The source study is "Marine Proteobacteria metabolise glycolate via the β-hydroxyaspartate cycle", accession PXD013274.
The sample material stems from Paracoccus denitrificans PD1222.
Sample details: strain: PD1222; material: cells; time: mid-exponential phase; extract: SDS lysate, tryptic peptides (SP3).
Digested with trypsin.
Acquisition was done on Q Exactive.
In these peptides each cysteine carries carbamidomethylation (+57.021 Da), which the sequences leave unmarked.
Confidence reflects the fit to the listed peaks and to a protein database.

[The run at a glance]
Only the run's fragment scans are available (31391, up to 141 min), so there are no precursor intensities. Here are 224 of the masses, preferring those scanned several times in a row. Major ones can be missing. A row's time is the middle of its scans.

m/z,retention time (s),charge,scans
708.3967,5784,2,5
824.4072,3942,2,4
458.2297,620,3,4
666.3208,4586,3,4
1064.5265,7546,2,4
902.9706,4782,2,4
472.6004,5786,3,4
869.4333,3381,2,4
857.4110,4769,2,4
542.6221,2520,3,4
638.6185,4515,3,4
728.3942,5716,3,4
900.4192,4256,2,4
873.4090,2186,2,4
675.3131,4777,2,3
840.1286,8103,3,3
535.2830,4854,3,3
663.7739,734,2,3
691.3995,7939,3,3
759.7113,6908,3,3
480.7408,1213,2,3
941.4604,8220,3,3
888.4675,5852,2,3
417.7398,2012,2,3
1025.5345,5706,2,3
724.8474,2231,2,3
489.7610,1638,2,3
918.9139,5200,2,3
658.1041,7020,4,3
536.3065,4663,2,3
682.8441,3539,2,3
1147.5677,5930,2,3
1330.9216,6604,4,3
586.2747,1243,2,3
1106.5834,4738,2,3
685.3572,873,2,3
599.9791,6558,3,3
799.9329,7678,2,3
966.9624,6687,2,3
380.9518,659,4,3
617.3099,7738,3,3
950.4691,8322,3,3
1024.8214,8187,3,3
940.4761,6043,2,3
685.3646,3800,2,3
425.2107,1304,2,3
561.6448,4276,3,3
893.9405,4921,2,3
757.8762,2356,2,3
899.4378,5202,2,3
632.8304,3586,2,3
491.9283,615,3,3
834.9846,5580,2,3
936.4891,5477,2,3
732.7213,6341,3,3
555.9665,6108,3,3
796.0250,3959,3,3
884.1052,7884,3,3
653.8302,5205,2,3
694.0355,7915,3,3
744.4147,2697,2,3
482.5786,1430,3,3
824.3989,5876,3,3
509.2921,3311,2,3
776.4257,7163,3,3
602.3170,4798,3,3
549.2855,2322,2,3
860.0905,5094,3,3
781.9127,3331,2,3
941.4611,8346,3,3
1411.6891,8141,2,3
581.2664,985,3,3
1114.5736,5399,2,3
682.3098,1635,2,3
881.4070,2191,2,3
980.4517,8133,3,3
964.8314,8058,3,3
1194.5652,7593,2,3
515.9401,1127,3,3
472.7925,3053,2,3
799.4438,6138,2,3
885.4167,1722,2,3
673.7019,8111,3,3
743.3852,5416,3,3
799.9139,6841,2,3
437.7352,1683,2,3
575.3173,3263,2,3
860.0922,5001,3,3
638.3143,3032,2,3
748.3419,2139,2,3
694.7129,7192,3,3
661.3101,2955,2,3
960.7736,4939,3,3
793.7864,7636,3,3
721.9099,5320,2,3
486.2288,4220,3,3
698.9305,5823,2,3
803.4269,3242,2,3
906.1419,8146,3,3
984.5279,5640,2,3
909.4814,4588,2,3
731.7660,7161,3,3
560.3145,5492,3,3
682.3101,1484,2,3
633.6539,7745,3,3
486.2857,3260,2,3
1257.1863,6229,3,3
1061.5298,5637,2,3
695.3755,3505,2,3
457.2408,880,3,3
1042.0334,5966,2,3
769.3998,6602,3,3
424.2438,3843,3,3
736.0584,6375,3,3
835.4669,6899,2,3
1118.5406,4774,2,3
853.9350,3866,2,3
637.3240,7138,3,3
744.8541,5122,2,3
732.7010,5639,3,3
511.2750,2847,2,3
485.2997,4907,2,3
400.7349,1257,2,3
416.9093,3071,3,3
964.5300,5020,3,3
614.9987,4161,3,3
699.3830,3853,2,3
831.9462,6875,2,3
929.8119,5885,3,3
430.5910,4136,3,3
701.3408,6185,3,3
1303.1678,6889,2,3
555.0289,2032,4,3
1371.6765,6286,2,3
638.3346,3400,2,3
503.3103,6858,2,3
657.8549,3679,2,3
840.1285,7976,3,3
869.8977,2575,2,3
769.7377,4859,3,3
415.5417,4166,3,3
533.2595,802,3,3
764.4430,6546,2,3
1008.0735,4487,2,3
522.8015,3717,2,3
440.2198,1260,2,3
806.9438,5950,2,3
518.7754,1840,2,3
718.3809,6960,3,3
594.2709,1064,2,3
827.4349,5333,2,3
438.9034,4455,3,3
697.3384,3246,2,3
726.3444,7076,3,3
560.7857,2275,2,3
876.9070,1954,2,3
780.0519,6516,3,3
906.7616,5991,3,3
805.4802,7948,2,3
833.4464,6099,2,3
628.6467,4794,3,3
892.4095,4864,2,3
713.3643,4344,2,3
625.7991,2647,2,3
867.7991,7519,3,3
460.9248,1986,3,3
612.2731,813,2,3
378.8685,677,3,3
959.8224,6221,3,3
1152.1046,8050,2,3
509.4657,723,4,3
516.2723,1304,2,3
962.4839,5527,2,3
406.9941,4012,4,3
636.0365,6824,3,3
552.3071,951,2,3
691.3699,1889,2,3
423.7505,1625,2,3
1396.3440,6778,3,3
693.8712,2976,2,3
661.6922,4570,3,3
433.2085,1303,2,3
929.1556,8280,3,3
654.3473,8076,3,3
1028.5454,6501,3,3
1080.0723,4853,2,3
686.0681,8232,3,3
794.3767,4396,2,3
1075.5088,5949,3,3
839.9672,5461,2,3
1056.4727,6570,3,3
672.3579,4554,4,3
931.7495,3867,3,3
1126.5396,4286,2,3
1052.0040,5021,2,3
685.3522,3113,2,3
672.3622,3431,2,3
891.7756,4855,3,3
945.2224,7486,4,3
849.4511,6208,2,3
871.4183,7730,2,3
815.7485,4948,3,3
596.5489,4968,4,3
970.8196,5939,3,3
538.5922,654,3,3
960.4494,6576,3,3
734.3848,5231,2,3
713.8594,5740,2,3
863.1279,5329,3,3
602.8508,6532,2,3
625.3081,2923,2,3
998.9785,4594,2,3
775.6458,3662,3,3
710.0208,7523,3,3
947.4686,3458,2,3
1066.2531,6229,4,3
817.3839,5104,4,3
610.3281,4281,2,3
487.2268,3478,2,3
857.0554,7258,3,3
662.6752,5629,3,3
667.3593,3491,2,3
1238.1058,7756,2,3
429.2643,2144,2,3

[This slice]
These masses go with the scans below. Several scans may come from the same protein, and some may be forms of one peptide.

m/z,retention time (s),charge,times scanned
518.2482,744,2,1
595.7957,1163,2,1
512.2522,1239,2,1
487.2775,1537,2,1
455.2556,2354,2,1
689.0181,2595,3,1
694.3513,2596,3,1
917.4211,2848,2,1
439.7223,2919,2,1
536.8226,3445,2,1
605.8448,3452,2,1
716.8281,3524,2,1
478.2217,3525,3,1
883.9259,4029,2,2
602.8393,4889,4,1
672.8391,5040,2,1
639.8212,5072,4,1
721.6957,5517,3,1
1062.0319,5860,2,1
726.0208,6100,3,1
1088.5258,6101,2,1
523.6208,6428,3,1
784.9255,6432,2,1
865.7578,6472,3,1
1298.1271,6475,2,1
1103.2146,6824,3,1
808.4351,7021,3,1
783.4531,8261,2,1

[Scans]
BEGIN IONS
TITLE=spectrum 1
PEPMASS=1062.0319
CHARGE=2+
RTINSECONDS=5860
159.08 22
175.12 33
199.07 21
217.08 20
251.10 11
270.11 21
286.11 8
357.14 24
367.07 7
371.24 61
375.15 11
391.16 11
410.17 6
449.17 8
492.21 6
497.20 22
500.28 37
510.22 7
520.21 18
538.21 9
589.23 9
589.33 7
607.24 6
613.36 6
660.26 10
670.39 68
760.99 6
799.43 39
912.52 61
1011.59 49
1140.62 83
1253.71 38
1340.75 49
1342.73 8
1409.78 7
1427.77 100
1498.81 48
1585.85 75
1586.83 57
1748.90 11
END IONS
Candidate sequences:
- ASESYSASSIEVLEGLEPVR | 99%
Annotation: y13 (1427.77), y10 (1140.62), y15 (1585.85), y6 (670.39), y3 (371.24), y8 (912.52), y12 (1340.75), y9 (1011.59), y14 (1498.81), y7 (799.43), y11 (1253.71), y4 (500.28), y1 (175.12), b4-H2O (357.14), b2 (159.08), b3-H2O (270.11), internal-SE-H2O (199.07), internal-SE (217.08), b5-H2O (520.21), internal-SY (251.10), y16 (1748.90), b4 (375.15), b5 (538.21), y13-H2O (1409.78), a5 (510.22), b6-H2O (607.24), y5 (613.36)

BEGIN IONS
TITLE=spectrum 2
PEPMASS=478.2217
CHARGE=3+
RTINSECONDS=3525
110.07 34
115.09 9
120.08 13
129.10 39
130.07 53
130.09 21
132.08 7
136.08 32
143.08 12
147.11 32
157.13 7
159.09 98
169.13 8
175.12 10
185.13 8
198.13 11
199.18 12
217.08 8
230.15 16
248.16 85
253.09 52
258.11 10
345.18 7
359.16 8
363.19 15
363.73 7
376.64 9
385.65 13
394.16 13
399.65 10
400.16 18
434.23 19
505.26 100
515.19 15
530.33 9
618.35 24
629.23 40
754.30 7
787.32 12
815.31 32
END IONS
Candidate sequences:
- DHFDNWLAADTK | 99%
Annotation: y5 (505.26), imm W (159.09), y2 (248.16), b2 (253.09), b5 (629.23), y1-H2O (129.10), imm H (110.07), b6 (815.31), y1 (147.11), y6 (618.35), y1-NH3 (130.09), y4 (434.23), b3 (400.16), y2-H2O (230.15), y3 (363.19), b4 (515.19), imm F (120.08), a6 (787.32), internal-AA (143.08), b6-NH3^2 (399.65), internal-AAD (258.11), internal-AA-CO (115.09), internal-AADT (359.16), internal-DT (217.08), internal-LA (185.13), internal-LA-CO (157.13), y3-H2O (345.18)

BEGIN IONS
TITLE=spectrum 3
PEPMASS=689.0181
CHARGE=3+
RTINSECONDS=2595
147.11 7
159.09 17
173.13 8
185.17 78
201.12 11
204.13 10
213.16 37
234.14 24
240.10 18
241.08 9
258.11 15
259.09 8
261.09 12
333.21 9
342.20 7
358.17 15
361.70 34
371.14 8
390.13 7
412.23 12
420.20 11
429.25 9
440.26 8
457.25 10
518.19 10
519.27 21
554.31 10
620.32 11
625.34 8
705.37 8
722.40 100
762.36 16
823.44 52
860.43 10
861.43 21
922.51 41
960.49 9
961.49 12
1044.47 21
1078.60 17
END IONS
Candidate sequences:
- LVEQMEEQGVVTPANHVGK | 99%
Annotation: y7 (722.40), a2 (185.17), y8 (823.44), y9 (922.51), b2 (213.16), y7^2 (361.70), b9 (1044.47), internal-PANHV (519.27), internal-EQ-H2O (240.10), y11 (1078.60), internal-EQ (258.11), internal-ME (261.09), y8^2 (412.23), internal-VT (201.12), internal-PANH (420.20), y2 (204.13), internal-EQME (518.19), y5 (554.31), internal-EE-H2O (241.08), y6 (625.34), y4 (440.26), y7-NH3 (705.37), internal-EE (259.09), internal-VT-CO (173.13), y1 (147.11), b3 (342.20), internal-MEE (390.13)

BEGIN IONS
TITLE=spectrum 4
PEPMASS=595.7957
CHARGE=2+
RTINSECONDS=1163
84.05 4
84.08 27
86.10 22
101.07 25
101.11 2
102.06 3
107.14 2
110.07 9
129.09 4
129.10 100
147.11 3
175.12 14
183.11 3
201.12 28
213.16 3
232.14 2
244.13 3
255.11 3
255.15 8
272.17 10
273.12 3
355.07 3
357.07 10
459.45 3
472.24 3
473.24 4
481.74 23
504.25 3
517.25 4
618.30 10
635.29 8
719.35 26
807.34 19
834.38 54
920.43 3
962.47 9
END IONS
Candidate sequences:
- DLKDTTMNPR | 99%
Annotation: y7 (834.38), a2 (201.12), imm K-NH3 (84.08), y6 (719.35), y8^2 (481.74), imm L/I (86.10), y1 (175.12), y5 (618.30), y2 (272.17), y8 (962.47), y2-NH3 (255.15), y4 (517.25), internal-KD (244.13), b4 (472.24), imm K (101.11)
Probable co-eluting peptide: GSQIGDMGNTGR/2 at m/z 596.77, with y2 (232.14), b3 (273.12), y5 (504.25), y6 (635.29), y8 (807.34), y9 (920.43)

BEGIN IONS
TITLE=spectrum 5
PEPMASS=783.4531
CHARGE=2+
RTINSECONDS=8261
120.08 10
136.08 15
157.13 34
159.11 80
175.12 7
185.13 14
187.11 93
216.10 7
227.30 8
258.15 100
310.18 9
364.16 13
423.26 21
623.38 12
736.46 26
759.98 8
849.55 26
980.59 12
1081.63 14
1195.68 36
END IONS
Candidate sequences:
- SVAINTMILSLLYK | 99%
Annotation: b3 (258.15), b2 (187.11), a2 (159.11), y10 (1195.68), internal-AI-CO (157.13), y7 (849.55), y6 (736.46), y3 (423.26), imm Y (136.08), internal-AI (185.13), y9 (1081.63), y5 (623.38), y8 (980.59), y2 (310.18), internal-NT (216.10)

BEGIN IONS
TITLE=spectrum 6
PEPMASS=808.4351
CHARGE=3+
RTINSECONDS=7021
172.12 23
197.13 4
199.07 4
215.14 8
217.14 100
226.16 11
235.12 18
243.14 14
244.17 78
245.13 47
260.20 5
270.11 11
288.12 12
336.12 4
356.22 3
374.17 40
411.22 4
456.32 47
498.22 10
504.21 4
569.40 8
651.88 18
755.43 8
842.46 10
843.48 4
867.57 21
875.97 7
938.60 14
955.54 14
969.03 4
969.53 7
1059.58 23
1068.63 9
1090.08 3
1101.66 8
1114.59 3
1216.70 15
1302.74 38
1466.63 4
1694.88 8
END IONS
Candidate sequences:
- MLELSVYDGIPHLLSPVVTDPK | 90%
Annotation: a2 (217.14), y2 (244.17), b2 (245.13), b3 (374.17), y12 (1302.74), y12^2 (651.88), internal-PH (235.12), y9 (955.54), internal-LE (243.14), y2-H2O (226.16), y8 (842.46), y10 (1068.63), y7 (755.43), internal-LE-CO (215.14), y18^2+i (969.53), y16^2 (875.97), internal-YDG (336.12), y18^2 (969.03), internal-PV (197.13), internal-LEL (356.22), y20^2 (1090.08)
Probable co-eluting peptide: ESALDYAGQLLPVLK/2 at m/z 808.95, with y2 (260.20), b3 (288.12), y4 (456.32), y5 (569.40), y8 (867.57), y9 (938.60), y10 (1101.66)

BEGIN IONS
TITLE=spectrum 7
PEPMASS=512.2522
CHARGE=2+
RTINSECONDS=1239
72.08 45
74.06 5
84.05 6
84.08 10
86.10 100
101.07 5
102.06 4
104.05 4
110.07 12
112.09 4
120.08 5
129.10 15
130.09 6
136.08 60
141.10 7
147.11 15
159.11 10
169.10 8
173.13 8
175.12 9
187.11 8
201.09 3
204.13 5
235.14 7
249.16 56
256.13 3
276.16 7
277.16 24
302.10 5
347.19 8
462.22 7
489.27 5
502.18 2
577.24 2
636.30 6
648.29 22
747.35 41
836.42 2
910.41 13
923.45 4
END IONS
Candidate sequences:
- IYVADDAEK | 99%
Annotation: imm L/I (86.10), imm Y (136.08), a2 (249.16), imm V (72.08), y7 (747.35), b2 (277.16), y6 (648.29), y1-H2O (129.10), y1 (147.11), y8 (910.41), imm K-NH3 (84.08), y3 (347.19), y4 (462.22), y2 (276.16), y1-NH3 (130.09), imm E-H2O (84.05), internal-ADD (302.10), imm E (102.06), internal-AE (201.09), y5 (577.24)
Probable co-eluting peptide: VSSLM(ox)GEVGK/2 at m/z 511.76, with b2 (187.11), y2 (204.13), y5 (489.27), y6 (636.30), y8 (836.42), y9 (923.45)

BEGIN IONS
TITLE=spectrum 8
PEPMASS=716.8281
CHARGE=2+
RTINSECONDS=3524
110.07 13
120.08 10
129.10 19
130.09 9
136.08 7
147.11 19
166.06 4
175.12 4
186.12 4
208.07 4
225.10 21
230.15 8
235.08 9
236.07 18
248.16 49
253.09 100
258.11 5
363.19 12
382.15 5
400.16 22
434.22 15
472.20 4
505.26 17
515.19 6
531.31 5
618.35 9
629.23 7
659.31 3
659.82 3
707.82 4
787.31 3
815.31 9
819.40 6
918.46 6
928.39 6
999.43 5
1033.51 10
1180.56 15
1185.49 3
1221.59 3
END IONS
The same neutral mass as scan 2, at another charge and at about the same time. Shared peaks include that scan's b5, b6, y1, y2, y3, y4, y5 and y6.
Candidate sequences:
- DHFDNWLAADTK | 99%
Annotation: b2 (253.09), y2 (248.16), b3 (400.16), a2 (225.10), y1-H2O (129.10), y1 (147.11), y5 (505.26), y10 (1180.56), y4 (434.22), imm H (110.07), y3 (363.19), y9 (1033.51), imm F (120.08), b6 (815.31), y1-NH3 (130.09), y6 (618.35), b2-H2O (235.08), y2-H2O (230.15), b5 (629.23), b4 (515.19), b7 (928.39), y8 (918.46), b8 (999.43), b3-H2O (382.15), internal-AAD (258.11), p-H2O^2 (707.82), a6 (787.31), y11^2+i (659.82), y11^2 (659.31), b10 (1185.49)

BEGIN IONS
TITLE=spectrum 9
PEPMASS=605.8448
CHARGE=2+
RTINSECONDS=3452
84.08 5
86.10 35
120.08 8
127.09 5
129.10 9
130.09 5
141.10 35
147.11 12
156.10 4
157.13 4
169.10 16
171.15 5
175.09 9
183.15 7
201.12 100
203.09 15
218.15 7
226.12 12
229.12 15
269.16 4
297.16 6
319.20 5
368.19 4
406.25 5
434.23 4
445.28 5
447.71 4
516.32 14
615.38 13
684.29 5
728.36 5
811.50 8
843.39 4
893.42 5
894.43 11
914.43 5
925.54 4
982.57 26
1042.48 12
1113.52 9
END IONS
Candidate sequences:
- DIGGGPVVANLAK | 99%
Annotation: a2 (201.12), imm L/I (86.10), y11 (982.57), b2 (229.12), y5 (516.32), y6 (615.38), y1 (147.11), y1-H2O (129.10), y8 (811.50), y2 (218.15), y4 (445.28), y1-NH3 (130.09), imm K-NH3 (84.08), y8^2 (406.25), y10 (925.54)

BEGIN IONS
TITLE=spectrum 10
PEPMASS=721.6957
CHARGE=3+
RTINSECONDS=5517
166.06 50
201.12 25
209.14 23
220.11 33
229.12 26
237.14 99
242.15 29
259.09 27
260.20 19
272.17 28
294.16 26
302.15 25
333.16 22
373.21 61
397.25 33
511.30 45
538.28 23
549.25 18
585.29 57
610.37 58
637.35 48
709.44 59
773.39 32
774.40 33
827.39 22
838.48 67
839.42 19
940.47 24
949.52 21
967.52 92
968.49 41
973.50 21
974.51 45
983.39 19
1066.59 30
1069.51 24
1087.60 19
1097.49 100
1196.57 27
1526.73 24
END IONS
Candidate sequences:
- VHGPFVSDEEVEEVVNHLK | 99%
Annotation: b10 (1097.49), b2 (237.14), y8 (967.52), y7 (838.48), y6 (709.44), y5 (610.37), b6 (637.35), y4 (511.30), y3 (397.25), y9 (1066.59), internal-EE (259.09), b3 (294.16), internal-EV (229.12), internal-EV-CO (201.12), internal-GPF (302.15), y13 (1526.73), b5 (538.28), a2 (209.14), y8-H2O (949.52), y2 (260.20), b10^2 (549.25)
Probable co-eluting peptide: FANIDCFDIELNQPDPEK/3 at m/z 722.33, with b3 (333.16), y3 (373.21), y5 (585.29), y7 (827.39), y8 (940.47), b8 (983.39)

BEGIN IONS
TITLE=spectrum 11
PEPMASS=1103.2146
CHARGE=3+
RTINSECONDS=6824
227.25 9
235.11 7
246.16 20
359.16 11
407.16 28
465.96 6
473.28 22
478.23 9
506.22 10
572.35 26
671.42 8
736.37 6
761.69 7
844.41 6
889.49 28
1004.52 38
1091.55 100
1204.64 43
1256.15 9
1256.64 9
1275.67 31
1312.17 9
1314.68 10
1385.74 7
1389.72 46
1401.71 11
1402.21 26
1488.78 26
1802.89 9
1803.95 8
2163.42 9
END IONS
Candidate sequences:
- FSGDVYQTSGGLHGVGASVVNALSDSMVVQVAR | 90%
Annotation: y10 (1091.55), y13 (1389.72), y11 (1204.64), y9 (1004.52), y12 (1275.67), b4 (407.16), y8 (889.49), y28^2+i (1402.21), y5 (572.35), y14 (1488.78), y4 (473.28), y2 (246.16), y28^2 (1401.71), internal-SGDV (359.16), b5 (506.22), a5 (478.23), y26^2 (1256.15), y6 (671.42), b2 (235.11)

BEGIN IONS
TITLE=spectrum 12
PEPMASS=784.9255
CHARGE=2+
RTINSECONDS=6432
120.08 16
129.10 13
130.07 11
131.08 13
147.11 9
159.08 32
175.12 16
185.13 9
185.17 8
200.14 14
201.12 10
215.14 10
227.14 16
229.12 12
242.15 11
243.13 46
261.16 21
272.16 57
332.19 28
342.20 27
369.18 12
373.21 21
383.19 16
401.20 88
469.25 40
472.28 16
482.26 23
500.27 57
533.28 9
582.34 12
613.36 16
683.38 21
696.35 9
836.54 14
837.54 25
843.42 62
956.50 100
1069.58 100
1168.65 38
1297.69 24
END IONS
Candidate sequences:
- SALEVILCTLHAGGK | 99%
Annotation: y9 (956.50), y10 (1069.58), b4 (401.20), y8 (843.42), b3 (272.16), b5 (500.27), internal-LE (243.13), y5 (469.25), y11 (1168.65), b2 (159.08), y4 (332.19), internal-LEV (342.20), y12 (1297.69), b5-H2O (482.26), a4 (373.21), y3 (261.16), y7 (683.38), b6 (613.36), b4-H2O (383.19), y1-H2O (129.10), a2 (131.08), y6 (582.34), internal-EV (229.12), internal-TL (215.14), internal-EV-CO (201.12), y1 (147.11), internal-AL (185.13)

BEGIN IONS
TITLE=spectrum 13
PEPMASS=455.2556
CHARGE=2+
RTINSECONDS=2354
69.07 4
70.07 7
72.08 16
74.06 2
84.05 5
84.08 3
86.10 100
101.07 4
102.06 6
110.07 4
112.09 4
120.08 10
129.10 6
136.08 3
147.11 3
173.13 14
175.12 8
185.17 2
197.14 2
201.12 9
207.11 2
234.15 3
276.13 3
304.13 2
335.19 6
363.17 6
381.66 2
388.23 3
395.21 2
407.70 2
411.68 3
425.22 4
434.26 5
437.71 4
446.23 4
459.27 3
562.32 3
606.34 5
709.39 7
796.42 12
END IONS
Candidate sequences:
- ISFQVTSK | 99%
Annotation: imm L/I (86.10), imm V (72.08), a2 (173.13), y7 (796.42), imm F (120.08), b2 (201.12), y6 (709.39), y3 (335.19), internal-SFQ (363.17), y1-H2O (129.10), y4 (434.26), imm Q-NH3 (84.05), imm Q (101.07), internal-FQ (276.13), imm K-NH3 (84.08), y1 (147.11), y2 (234.15), y5 (562.32), imm T (74.06)

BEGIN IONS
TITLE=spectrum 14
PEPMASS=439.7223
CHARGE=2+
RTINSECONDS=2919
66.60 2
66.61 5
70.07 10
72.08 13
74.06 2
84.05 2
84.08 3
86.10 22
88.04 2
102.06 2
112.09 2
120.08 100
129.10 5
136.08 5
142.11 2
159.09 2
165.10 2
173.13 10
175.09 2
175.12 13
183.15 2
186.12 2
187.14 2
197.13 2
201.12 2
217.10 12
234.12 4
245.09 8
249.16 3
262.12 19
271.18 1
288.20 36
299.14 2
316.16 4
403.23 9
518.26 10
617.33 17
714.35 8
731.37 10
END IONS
Candidate sequences:
- FNVDDLR | 99%
Annotation: imm F (120.08), y2 (288.20), imm L/I (86.10), b2 (262.12), y5 (617.33), imm V (72.08), y1 (175.12), y4 (518.26), y6 (731.37), y3 (403.23), b2-NH3 (245.09), y6-NH3 (714.35), a2 (234.12), imm D (88.04), imm R-NH3 (112.09), y2-NH3 (271.18)

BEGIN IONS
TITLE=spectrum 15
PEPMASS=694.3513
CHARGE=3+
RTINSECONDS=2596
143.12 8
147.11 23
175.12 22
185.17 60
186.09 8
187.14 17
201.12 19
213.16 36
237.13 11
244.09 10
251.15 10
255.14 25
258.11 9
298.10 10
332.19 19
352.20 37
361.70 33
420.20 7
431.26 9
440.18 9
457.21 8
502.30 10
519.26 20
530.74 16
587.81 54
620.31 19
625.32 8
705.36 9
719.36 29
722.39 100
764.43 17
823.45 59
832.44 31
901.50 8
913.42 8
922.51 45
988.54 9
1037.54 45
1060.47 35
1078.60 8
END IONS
Against scan 3, the neutral mass is about 16.00 Da heavier. The peaks in common include scan 3's b2, y1, y7, y7^2, y8, y9 and y11. Shifted by that mass: that scan's b9 to 1060.47.
Candidate sequences:
- LVEQM(ox)EEQGVVTPANHVGK | 90%
Annotation: y7 (722.39), a2 (185.17), y8 (823.45), y9 (922.51), b2 (213.16), b9 (1060.47), y7^2 (361.70), y1 (147.11), internal-VT (201.12), internal-HV (237.13), internal-EQ (258.11), y7-NH3 (705.36), internal-QG (186.09), y11 (1078.60), internal-PANH (420.20)
Probable co-eluting peptide: TLHCIYVAVGQK/2 at m/z 694.87, with y3 (332.19), b3 (352.20), y4 (431.26), y5 (502.30), y7 (764.43), y9 (1037.54)

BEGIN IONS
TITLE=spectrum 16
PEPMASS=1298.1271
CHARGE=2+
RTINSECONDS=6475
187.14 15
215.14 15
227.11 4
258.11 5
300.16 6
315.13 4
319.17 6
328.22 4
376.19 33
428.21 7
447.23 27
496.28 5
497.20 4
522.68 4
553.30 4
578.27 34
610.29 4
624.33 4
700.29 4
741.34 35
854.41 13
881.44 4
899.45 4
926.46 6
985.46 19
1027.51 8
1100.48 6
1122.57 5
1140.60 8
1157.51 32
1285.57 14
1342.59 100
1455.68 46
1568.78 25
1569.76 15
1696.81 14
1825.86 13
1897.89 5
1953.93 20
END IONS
Candidate sequences:
- TILGEQGAEQLLGQGDMLYMAGGSR | 99%
Annotation: y13 (1342.59), y14 (1455.68), y7 (741.34), y6 (578.27), y4 (376.19), y11 (1157.51), y5 (447.23), y19 (1953.93), y9 (985.46), a2 (187.14), b2 (215.14), y16 (1696.81), y12 (1285.57), y17 (1825.86), y8 (854.41), b10 (1027.51), b11 (1140.60), internal-LGEQ (428.21), y3 (319.17), y10 (1100.48), internal-LGE (300.16), internal-EQ (258.11), b11-H2O (1122.57), b5-H2O (496.28), b9 (899.45), b6-H2O (624.33), internal-GEQ (315.13), b9-H2O (881.44), b3 (328.22)

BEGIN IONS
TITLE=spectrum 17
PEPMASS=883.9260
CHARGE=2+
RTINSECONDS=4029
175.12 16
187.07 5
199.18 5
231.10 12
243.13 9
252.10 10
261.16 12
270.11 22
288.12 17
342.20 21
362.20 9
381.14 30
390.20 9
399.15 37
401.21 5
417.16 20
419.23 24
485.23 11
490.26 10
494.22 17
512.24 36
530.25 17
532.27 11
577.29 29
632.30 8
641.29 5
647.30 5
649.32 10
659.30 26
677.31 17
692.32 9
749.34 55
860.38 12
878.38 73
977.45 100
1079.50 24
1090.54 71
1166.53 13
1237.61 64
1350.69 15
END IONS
Candidate sequences:
- EGTELFIVEGDSAGGSAK | 99%
Annotation: y11 (977.45), y10 (878.38), y12 (1090.54), y13 (1237.61), y9 (749.34), b4-H2O (399.15), b5-H2O (512.24), y7 (577.29), b6-H2O (659.30), y5 (419.23), b3-H2O (270.11), internal-IVE (342.20), b4 (417.16), b6 (677.31), b3 (288.12), y14 (1350.69), internal-LF (261.16), y10-H2O (860.38), internal-TE (231.10), a6 (649.32), y6 (490.26), internal-EL (243.13), internal-ELF (390.20), y4 (362.20), y8 (692.32), b2 (187.07), internal-GTEL (401.21)

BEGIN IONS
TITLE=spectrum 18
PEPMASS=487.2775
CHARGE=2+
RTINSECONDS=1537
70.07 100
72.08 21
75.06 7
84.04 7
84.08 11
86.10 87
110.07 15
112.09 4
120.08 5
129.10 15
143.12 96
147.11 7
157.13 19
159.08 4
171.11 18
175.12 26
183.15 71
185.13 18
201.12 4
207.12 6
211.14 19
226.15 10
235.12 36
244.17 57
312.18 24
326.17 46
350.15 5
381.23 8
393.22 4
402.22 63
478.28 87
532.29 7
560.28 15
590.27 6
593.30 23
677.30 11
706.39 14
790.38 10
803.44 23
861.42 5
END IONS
Candidate sequences:
- GIPIDPHPK | 99%
Annotation: imm P (70.07), a2 (143.12), imm L/I (86.10), y4 (478.28), internal-IP-CO (183.15), y7^2 (402.22), y2 (244.17), internal-PID (326.17), internal-PH (235.12), y5 (593.30), y7 (803.44), internal-IP (211.14), b2 (171.11), imm H (110.07), internal-PIDPH (560.28), y1-H2O (129.10), y6 (706.39), imm K-NH3 (84.08), y2-H2O (226.15), y3 (381.23), y1 (147.11), internal-PH-CO (207.12), internal-DPH (350.15), y7-H2O^2 (393.22)

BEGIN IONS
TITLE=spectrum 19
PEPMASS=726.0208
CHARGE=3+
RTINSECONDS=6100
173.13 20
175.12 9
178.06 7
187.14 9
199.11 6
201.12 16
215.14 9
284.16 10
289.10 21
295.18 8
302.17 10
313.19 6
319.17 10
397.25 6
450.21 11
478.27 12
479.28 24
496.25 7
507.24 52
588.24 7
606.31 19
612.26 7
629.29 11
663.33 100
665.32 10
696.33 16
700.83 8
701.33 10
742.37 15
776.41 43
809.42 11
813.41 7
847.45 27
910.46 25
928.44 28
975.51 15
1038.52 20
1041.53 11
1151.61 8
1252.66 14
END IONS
Candidate sequences:
- LGSNQEIADLCQALGVGMGSR | 99%
Annotation: y7 (663.33), y5 (507.24), y8 (776.41), b9 (928.44), y9 (847.45), internal-CQ (289.10), y6 (606.31), y10 (975.51), b7 (742.37), b6 (629.29), b10 (1041.53), y4 (450.21), y3 (319.17), y1 (175.12), b8 (813.41), b6-NH3 (612.26)
Probable co-eluting peptide: TVTLQTLAESFSR/2 at m/z 726.89, with b2 (201.12), y4 (496.25), y6 (696.33), y7 (809.42), y8 (910.46), y9 (1038.52), y10 (1151.61), y11 (1252.66)

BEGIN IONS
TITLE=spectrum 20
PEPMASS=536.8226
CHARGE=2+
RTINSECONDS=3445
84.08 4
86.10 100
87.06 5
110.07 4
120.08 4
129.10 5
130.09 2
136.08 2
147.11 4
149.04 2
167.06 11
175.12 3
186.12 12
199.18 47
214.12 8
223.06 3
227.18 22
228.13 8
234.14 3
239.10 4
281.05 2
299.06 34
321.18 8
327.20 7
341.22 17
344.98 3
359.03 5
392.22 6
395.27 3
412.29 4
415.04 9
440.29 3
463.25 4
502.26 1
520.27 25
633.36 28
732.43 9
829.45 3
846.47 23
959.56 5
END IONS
Candidate sequences:
- ILNVLGAASSK | 99%
Annotation: imm L/I (86.10), a2 (199.18), y7 (633.36), y6 (520.27), y9 (846.47), b2 (227.18), b3 (341.22), internal-NV-CO (186.12), y8 (732.43), y3 (321.18), internal-LN (228.13), internal-NV (214.12), internal-LNV (327.20), y4 (392.22), y10 (959.56), imm N (87.06), y1-H2O (129.10), y1 (147.11), a4 (412.29), imm K-NH3 (84.08), y5 (463.25), y9-NH3 (829.45), y2 (234.14), b4 (440.29), y1-NH3 (130.09), y6-H2O (502.26)

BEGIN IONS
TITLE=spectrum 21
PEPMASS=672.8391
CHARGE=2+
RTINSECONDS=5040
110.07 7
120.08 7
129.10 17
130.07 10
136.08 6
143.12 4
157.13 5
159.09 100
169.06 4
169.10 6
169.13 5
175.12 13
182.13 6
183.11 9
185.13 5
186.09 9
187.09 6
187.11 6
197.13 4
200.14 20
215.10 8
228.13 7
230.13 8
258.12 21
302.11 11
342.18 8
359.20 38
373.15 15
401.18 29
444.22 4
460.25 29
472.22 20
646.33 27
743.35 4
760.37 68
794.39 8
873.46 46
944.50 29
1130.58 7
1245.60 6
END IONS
Candidate sequences:
- VDWAINWTPSR | 99%
Annotation: imm W (159.09), y6 (760.37), y7 (873.46), y3 (359.20), y8 (944.50), y4 (460.25), b3 (401.18), y5 (646.33), internal-WA (258.12), b4 (472.22), internal-IN-CO (200.14), internal-DWA (373.15), y1 (175.12), internal-DW (302.11), internal-WA-CO (230.13), b2 (215.10), y3-NH3 (342.18), y9 (1130.58), internal-IN (228.13), a2 (187.11), y10 (1245.60), internal-AI (185.13), internal-AI-CO (157.13), a4 (444.22), y6-NH3 (743.35)

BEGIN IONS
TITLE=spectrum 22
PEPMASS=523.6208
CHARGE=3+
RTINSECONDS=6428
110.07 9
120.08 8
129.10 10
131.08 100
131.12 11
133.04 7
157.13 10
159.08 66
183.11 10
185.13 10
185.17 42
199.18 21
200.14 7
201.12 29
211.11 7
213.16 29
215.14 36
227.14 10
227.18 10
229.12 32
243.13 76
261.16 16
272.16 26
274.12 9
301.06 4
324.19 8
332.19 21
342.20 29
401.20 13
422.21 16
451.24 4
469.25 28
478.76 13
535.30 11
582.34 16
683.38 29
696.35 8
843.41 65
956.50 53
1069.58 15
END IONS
Same neutral mass as scan 12, in a different charge state and at about the same time. Recurring here: scan 12's y3, y4, y5, y6, y7, y8, y9 and y10.
Candidate sequences:
- SALEVILCTLHAGGK | 99%
Annotation: y3^2 (131.08), internal-LE (243.13), b2 (159.08), y8 (843.41), y9 (956.50), internal-VI-CO (185.17), internal-TL (215.14), internal-EV (229.12), internal-LEV (342.20), internal-EV-CO (201.12), y7 (683.38), internal-VI (213.16), y5 (469.25), b3 (272.16), y4 (332.19), internal-IL-CO (199.18), y3 (261.16), y6 (582.34), y8^2 (422.21), y10 (1069.58), y9^2 (478.76), b4 (401.20), y10^2 (535.30), internal-IL (227.18), internal-AL-CO (157.13), internal-AL (185.13), y1-H2O (129.10), imm H (110.07), internal-LC (274.12), internal-LEV-H2O (324.19), imm C(cam) (133.04), internal-EV-H2O (211.11)

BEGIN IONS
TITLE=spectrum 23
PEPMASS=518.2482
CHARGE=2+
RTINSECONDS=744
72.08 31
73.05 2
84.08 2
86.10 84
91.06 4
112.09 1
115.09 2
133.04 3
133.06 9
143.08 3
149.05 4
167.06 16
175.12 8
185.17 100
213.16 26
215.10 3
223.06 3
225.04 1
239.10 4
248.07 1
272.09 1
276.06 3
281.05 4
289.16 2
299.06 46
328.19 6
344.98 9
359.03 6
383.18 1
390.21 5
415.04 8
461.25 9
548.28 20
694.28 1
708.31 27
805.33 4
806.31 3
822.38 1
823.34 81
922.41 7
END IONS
Candidate sequences:
- LVDCSATNR | 99%
Annotation: a2 (185.17), imm L/I (86.10), y7 (823.34), imm V (72.08), y6 (708.31), b2 (213.16), y5 (548.28), y4 (461.25), y1 (175.12), y8 (922.41), b3 (328.19), y3 (390.21), y7-H2O (805.33), y7-NH3 (806.31), imm C(cam) (133.04), internal-DC (276.06), internal-VD (215.10), y2 (289.16), internal-CS (248.07), imm R-NH3 (112.09)

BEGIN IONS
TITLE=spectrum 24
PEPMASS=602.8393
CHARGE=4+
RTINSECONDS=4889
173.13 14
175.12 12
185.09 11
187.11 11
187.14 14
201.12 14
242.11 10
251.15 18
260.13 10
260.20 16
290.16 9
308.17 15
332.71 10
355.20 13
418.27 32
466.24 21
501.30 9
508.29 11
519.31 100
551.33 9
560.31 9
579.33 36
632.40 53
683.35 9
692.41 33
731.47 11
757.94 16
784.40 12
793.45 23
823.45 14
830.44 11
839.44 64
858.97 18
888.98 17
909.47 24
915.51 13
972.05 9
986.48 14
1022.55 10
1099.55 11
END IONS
Candidate sequences:
- ASGIHLIMATQRPSVDVITGTIK | 90%
Annotation: y5 (519.31), b16^2 (839.44), y6 (632.40), b6 (579.33), b7 (692.41), y4 (418.27), y15^2 (793.45), b5 (466.24), internal-IH (251.15), y16^2 (858.97), b17^2 (888.98), y14^2 (757.94), y2 (260.20), internal-GIH (308.17), y4-NH3^2 (201.12), b8 (823.45), y17^2 (915.51), internal-PS (185.09), internal-SV (187.11), y7 (731.47), y10-NH3^2 (508.29), b16-H2O^2 (830.44), internal-TGT (260.13), internal-TGT-H2O (242.11), y18^2 (972.05), a6 (551.33), b6^2 (290.16), y5-H2O (501.30)

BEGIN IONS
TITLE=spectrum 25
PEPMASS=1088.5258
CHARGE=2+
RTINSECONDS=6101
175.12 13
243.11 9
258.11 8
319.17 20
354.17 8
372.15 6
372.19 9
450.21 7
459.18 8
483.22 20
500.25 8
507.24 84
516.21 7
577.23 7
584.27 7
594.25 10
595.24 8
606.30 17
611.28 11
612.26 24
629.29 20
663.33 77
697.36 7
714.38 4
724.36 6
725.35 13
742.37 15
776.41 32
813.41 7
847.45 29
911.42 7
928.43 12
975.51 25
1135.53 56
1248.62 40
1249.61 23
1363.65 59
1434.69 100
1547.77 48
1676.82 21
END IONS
Same neutral mass as scan 19, in a different charge state and at about the same time. Shared peaks include that scan's y3, y4, y5, y6, y7, y8, y9 and y10.
Candidate sequences:
- LGSNQEIADLCQALGVGMGSR | 99%
Annotation: y14 (1434.69), y5 (507.24), y7 (663.33), y13 (1363.65), y11 (1135.53), y15 (1547.77), y12 (1248.62), y8 (776.41), y9 (847.45), y10 (975.51), b6-NH3 (612.26), y16 (1676.82), b5-NH3 (483.22), y3 (319.17), b6 (629.29), y6 (606.30), b7 (742.37), b7-NH3 (725.35), y1 (175.12), b9 (928.43), b6-H2O (611.28), b4 (372.19), internal-NQ (243.11), internal-QE (258.11), b5 (500.25), internal-SNQE (459.18), y4 (450.21), b8 (813.41), b9-NH3 (911.42), b7-H2O (724.36), internal-NQE (372.15), a7 (714.38)

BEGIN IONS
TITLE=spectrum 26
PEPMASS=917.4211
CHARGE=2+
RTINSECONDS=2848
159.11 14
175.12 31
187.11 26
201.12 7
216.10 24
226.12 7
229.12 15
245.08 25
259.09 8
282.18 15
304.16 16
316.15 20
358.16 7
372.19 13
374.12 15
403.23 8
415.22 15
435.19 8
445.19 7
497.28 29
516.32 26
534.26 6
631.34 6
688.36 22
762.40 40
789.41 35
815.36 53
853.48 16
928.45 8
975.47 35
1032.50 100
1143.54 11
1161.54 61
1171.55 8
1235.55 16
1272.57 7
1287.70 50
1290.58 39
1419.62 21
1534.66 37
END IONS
Candidate sequences:
- VSIDEEEGGETGDLVER | 99%
Annotation: y10 (1032.50), y11 (1161.54), y15-H2O^2 (815.36), y12 (1290.58), y14 (1534.66), y7 (789.41), y9 (975.47), y1 (175.12), b2 (187.11), y4 (516.32), internal-DE (245.08), y6 (688.36), y13 (1419.62), internal-SID (316.15), y2 (304.16), b4 (415.22), b3-H2O (282.18), internal-DEE (374.12), internal-ID (229.12), a2 (159.11), y11-H2O (1143.54), internal-EE (259.09), y3 (403.23), y12-H2O (1272.57), internal-SI (201.12), internal-IDE (358.16), internal-SIDE (445.19), y5 (631.34)

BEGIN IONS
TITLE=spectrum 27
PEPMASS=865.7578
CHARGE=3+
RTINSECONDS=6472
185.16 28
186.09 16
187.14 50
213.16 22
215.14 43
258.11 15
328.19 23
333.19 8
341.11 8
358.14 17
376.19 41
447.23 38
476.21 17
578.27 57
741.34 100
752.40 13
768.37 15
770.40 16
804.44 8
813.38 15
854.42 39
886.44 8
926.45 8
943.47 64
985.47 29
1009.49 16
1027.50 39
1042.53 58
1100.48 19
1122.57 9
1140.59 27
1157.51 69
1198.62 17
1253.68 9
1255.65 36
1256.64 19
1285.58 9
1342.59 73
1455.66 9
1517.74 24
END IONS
Same neutral mass as scan 16, in a different charge state and at about the same time. Shared peaks include scan 16's y7, y8, y9, y10, y11, y12, y13 and y14.
Candidate sequences:
- TILGEQGAEQLLGQGDMLYMAGGSR | 99%
Annotation: y7 (741.34), y13 (1342.59), y11 (1157.51), y6 (578.27), a2 (187.14), b2 (215.14), y4 (376.19), b10 (1027.50), y8 (854.42), y5 (447.23), y9 (985.47), b11 (1140.59), y10 (1100.48), internal-GQGD (358.14), b8 (770.40), internal-QG (186.09), b10-H2O (1009.49), internal-EQ (258.11), b8-H2O (752.40), b11-H2O (1122.57), y14 (1455.66), y12 (1285.58), b12 (1253.68)
Probable co-eluting peptide: IVDFGGVVGSFYLNSR/2 at m/z 865.45, with b2 (213.16), b3 (328.19), y7 (886.44), y8 (943.47), y9 (1042.53), y11 (1198.62), y12 (1255.65), y14 (1517.74)

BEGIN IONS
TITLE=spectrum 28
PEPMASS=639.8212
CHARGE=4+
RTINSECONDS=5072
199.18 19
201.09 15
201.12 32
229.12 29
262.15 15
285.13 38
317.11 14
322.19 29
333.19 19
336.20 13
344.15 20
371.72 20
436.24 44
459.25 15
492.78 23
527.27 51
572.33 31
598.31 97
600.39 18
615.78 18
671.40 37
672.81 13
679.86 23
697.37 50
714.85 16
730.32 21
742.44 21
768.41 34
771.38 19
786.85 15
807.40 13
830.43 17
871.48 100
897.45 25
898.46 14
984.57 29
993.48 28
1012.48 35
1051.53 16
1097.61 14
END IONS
Candidate sequences:
- ALHHLVAEILDNSMDEAVAGHASR | 99%
Annotation: b8 (871.48), y6 (598.31), y5 (527.27), y7 (697.37), b8^2 (436.24), b6 (671.40), y10 (1012.48), y8 (768.41), internal-LD-CO (201.12), b5 (572.33), internal-LD (229.12), b3 (322.19), b9 (984.57), y9 (897.45), b9^2 (492.78), y14^2 (730.32), b7 (742.44), b7^2 (371.72), y3 (333.19), y12^2 (615.78), internal-AE (201.09), y15^2 (786.85), y2 (262.15), b4 (459.25), internal-DNS (317.11), b6^2 (336.20), y13^2 (672.81)

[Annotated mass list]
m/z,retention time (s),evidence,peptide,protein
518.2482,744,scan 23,LVDCSATNR,parE
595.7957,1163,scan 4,DLKDTTMNPR,parE
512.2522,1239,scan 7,IYVADDAEK,parE
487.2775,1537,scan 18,GIPIDPHPK,parE
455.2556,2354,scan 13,ISFQVTSK,DNA translocase FtsK (A1B5G6)
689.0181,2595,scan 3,LVEQMEEQGVVTPANHVGK,DNA translocase FtsK (A1B5G6)
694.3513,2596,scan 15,LVEQM(ox)EEQGVVTPANHVGK,DNA translocase FtsK (A1B5G6)
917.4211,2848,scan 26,VSIDEEEGGETGDLVER,parE
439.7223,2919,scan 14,FNVDDLR,parE
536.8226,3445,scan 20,ILNVLGAASSK,parE
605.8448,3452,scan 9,DIGGGPVVANLAK,DNA translocase FtsK (A1B5G6)
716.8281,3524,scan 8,DHFDNWLAADTK,parE
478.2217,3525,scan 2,DHFDNWLAADTK,parE
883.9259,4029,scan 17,EGTELFIVEGDSAGGSAK,parE
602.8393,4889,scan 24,ASGIHLIMATQRPSVDVITGTIK,DNA translocase FtsK (A1B5G6)
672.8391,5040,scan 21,VDWAINWTPSR,parE
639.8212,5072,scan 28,ALHHLVAEILDNSMDEAVAGHASR,parE
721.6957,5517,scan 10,VHGPFVSDEEVEEVVNHLK,DNA translocase FtsK (A1B5G6)
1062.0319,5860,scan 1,ASESYSASSIEVLEGLEPVR,parE
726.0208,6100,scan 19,LGSNQEIADLCQALGVGMGSR,parE
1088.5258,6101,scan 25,LGSNQEIADLCQALGVGMGSR,parE
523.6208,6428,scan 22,SALEVILCTLHAGGK,parE
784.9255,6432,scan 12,SALEVILCTLHAGGK,parE
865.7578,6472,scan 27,TILGEQGAEQLLGQGDMLYMAGGSR,DNA translocase FtsK (A1B5G6)
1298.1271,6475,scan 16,TILGEQGAEQLLGQGDMLYMAGGSR,DNA translocase FtsK (A1B5G6)
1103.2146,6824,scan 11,FSGDVYQTSGGLHGVGASVVNALSDSMVVQVAR,parE
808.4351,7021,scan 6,MLELSVYDGIPHLLSPVVTDPK,DNA translocase FtsK (A1B5G6)
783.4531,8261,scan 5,SVAINTMILSLLYK,DNA translocase FtsK (A1B5G6)

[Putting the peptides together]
- Scans 1, 2, 4, 7, 8, 11, 12, 14, 17, 18, 19, 20, 21, 22, 23, 25, 26 and 28: 15 peptides of DNA topoisomerase 4 subunit B (parE, A1B339). These scans cover residues 12-31, 45-68, 87-95, 100-147, 272-282, 373-384, 424-450, 467-505, 560-568, 597-606 and 613-629 of its 656 residues.
- Scans 3, 5, 6, 9, 10, 13, 15, 16, 24 and 27: 8 peptides of DNA translocase FtsK (Pden_2673, A1B5G6). These scans cover residues 527-539, 554-567, 582-603, 709-731, 738-745, 750-774, 778-796 and 868-886 of its 894 residues.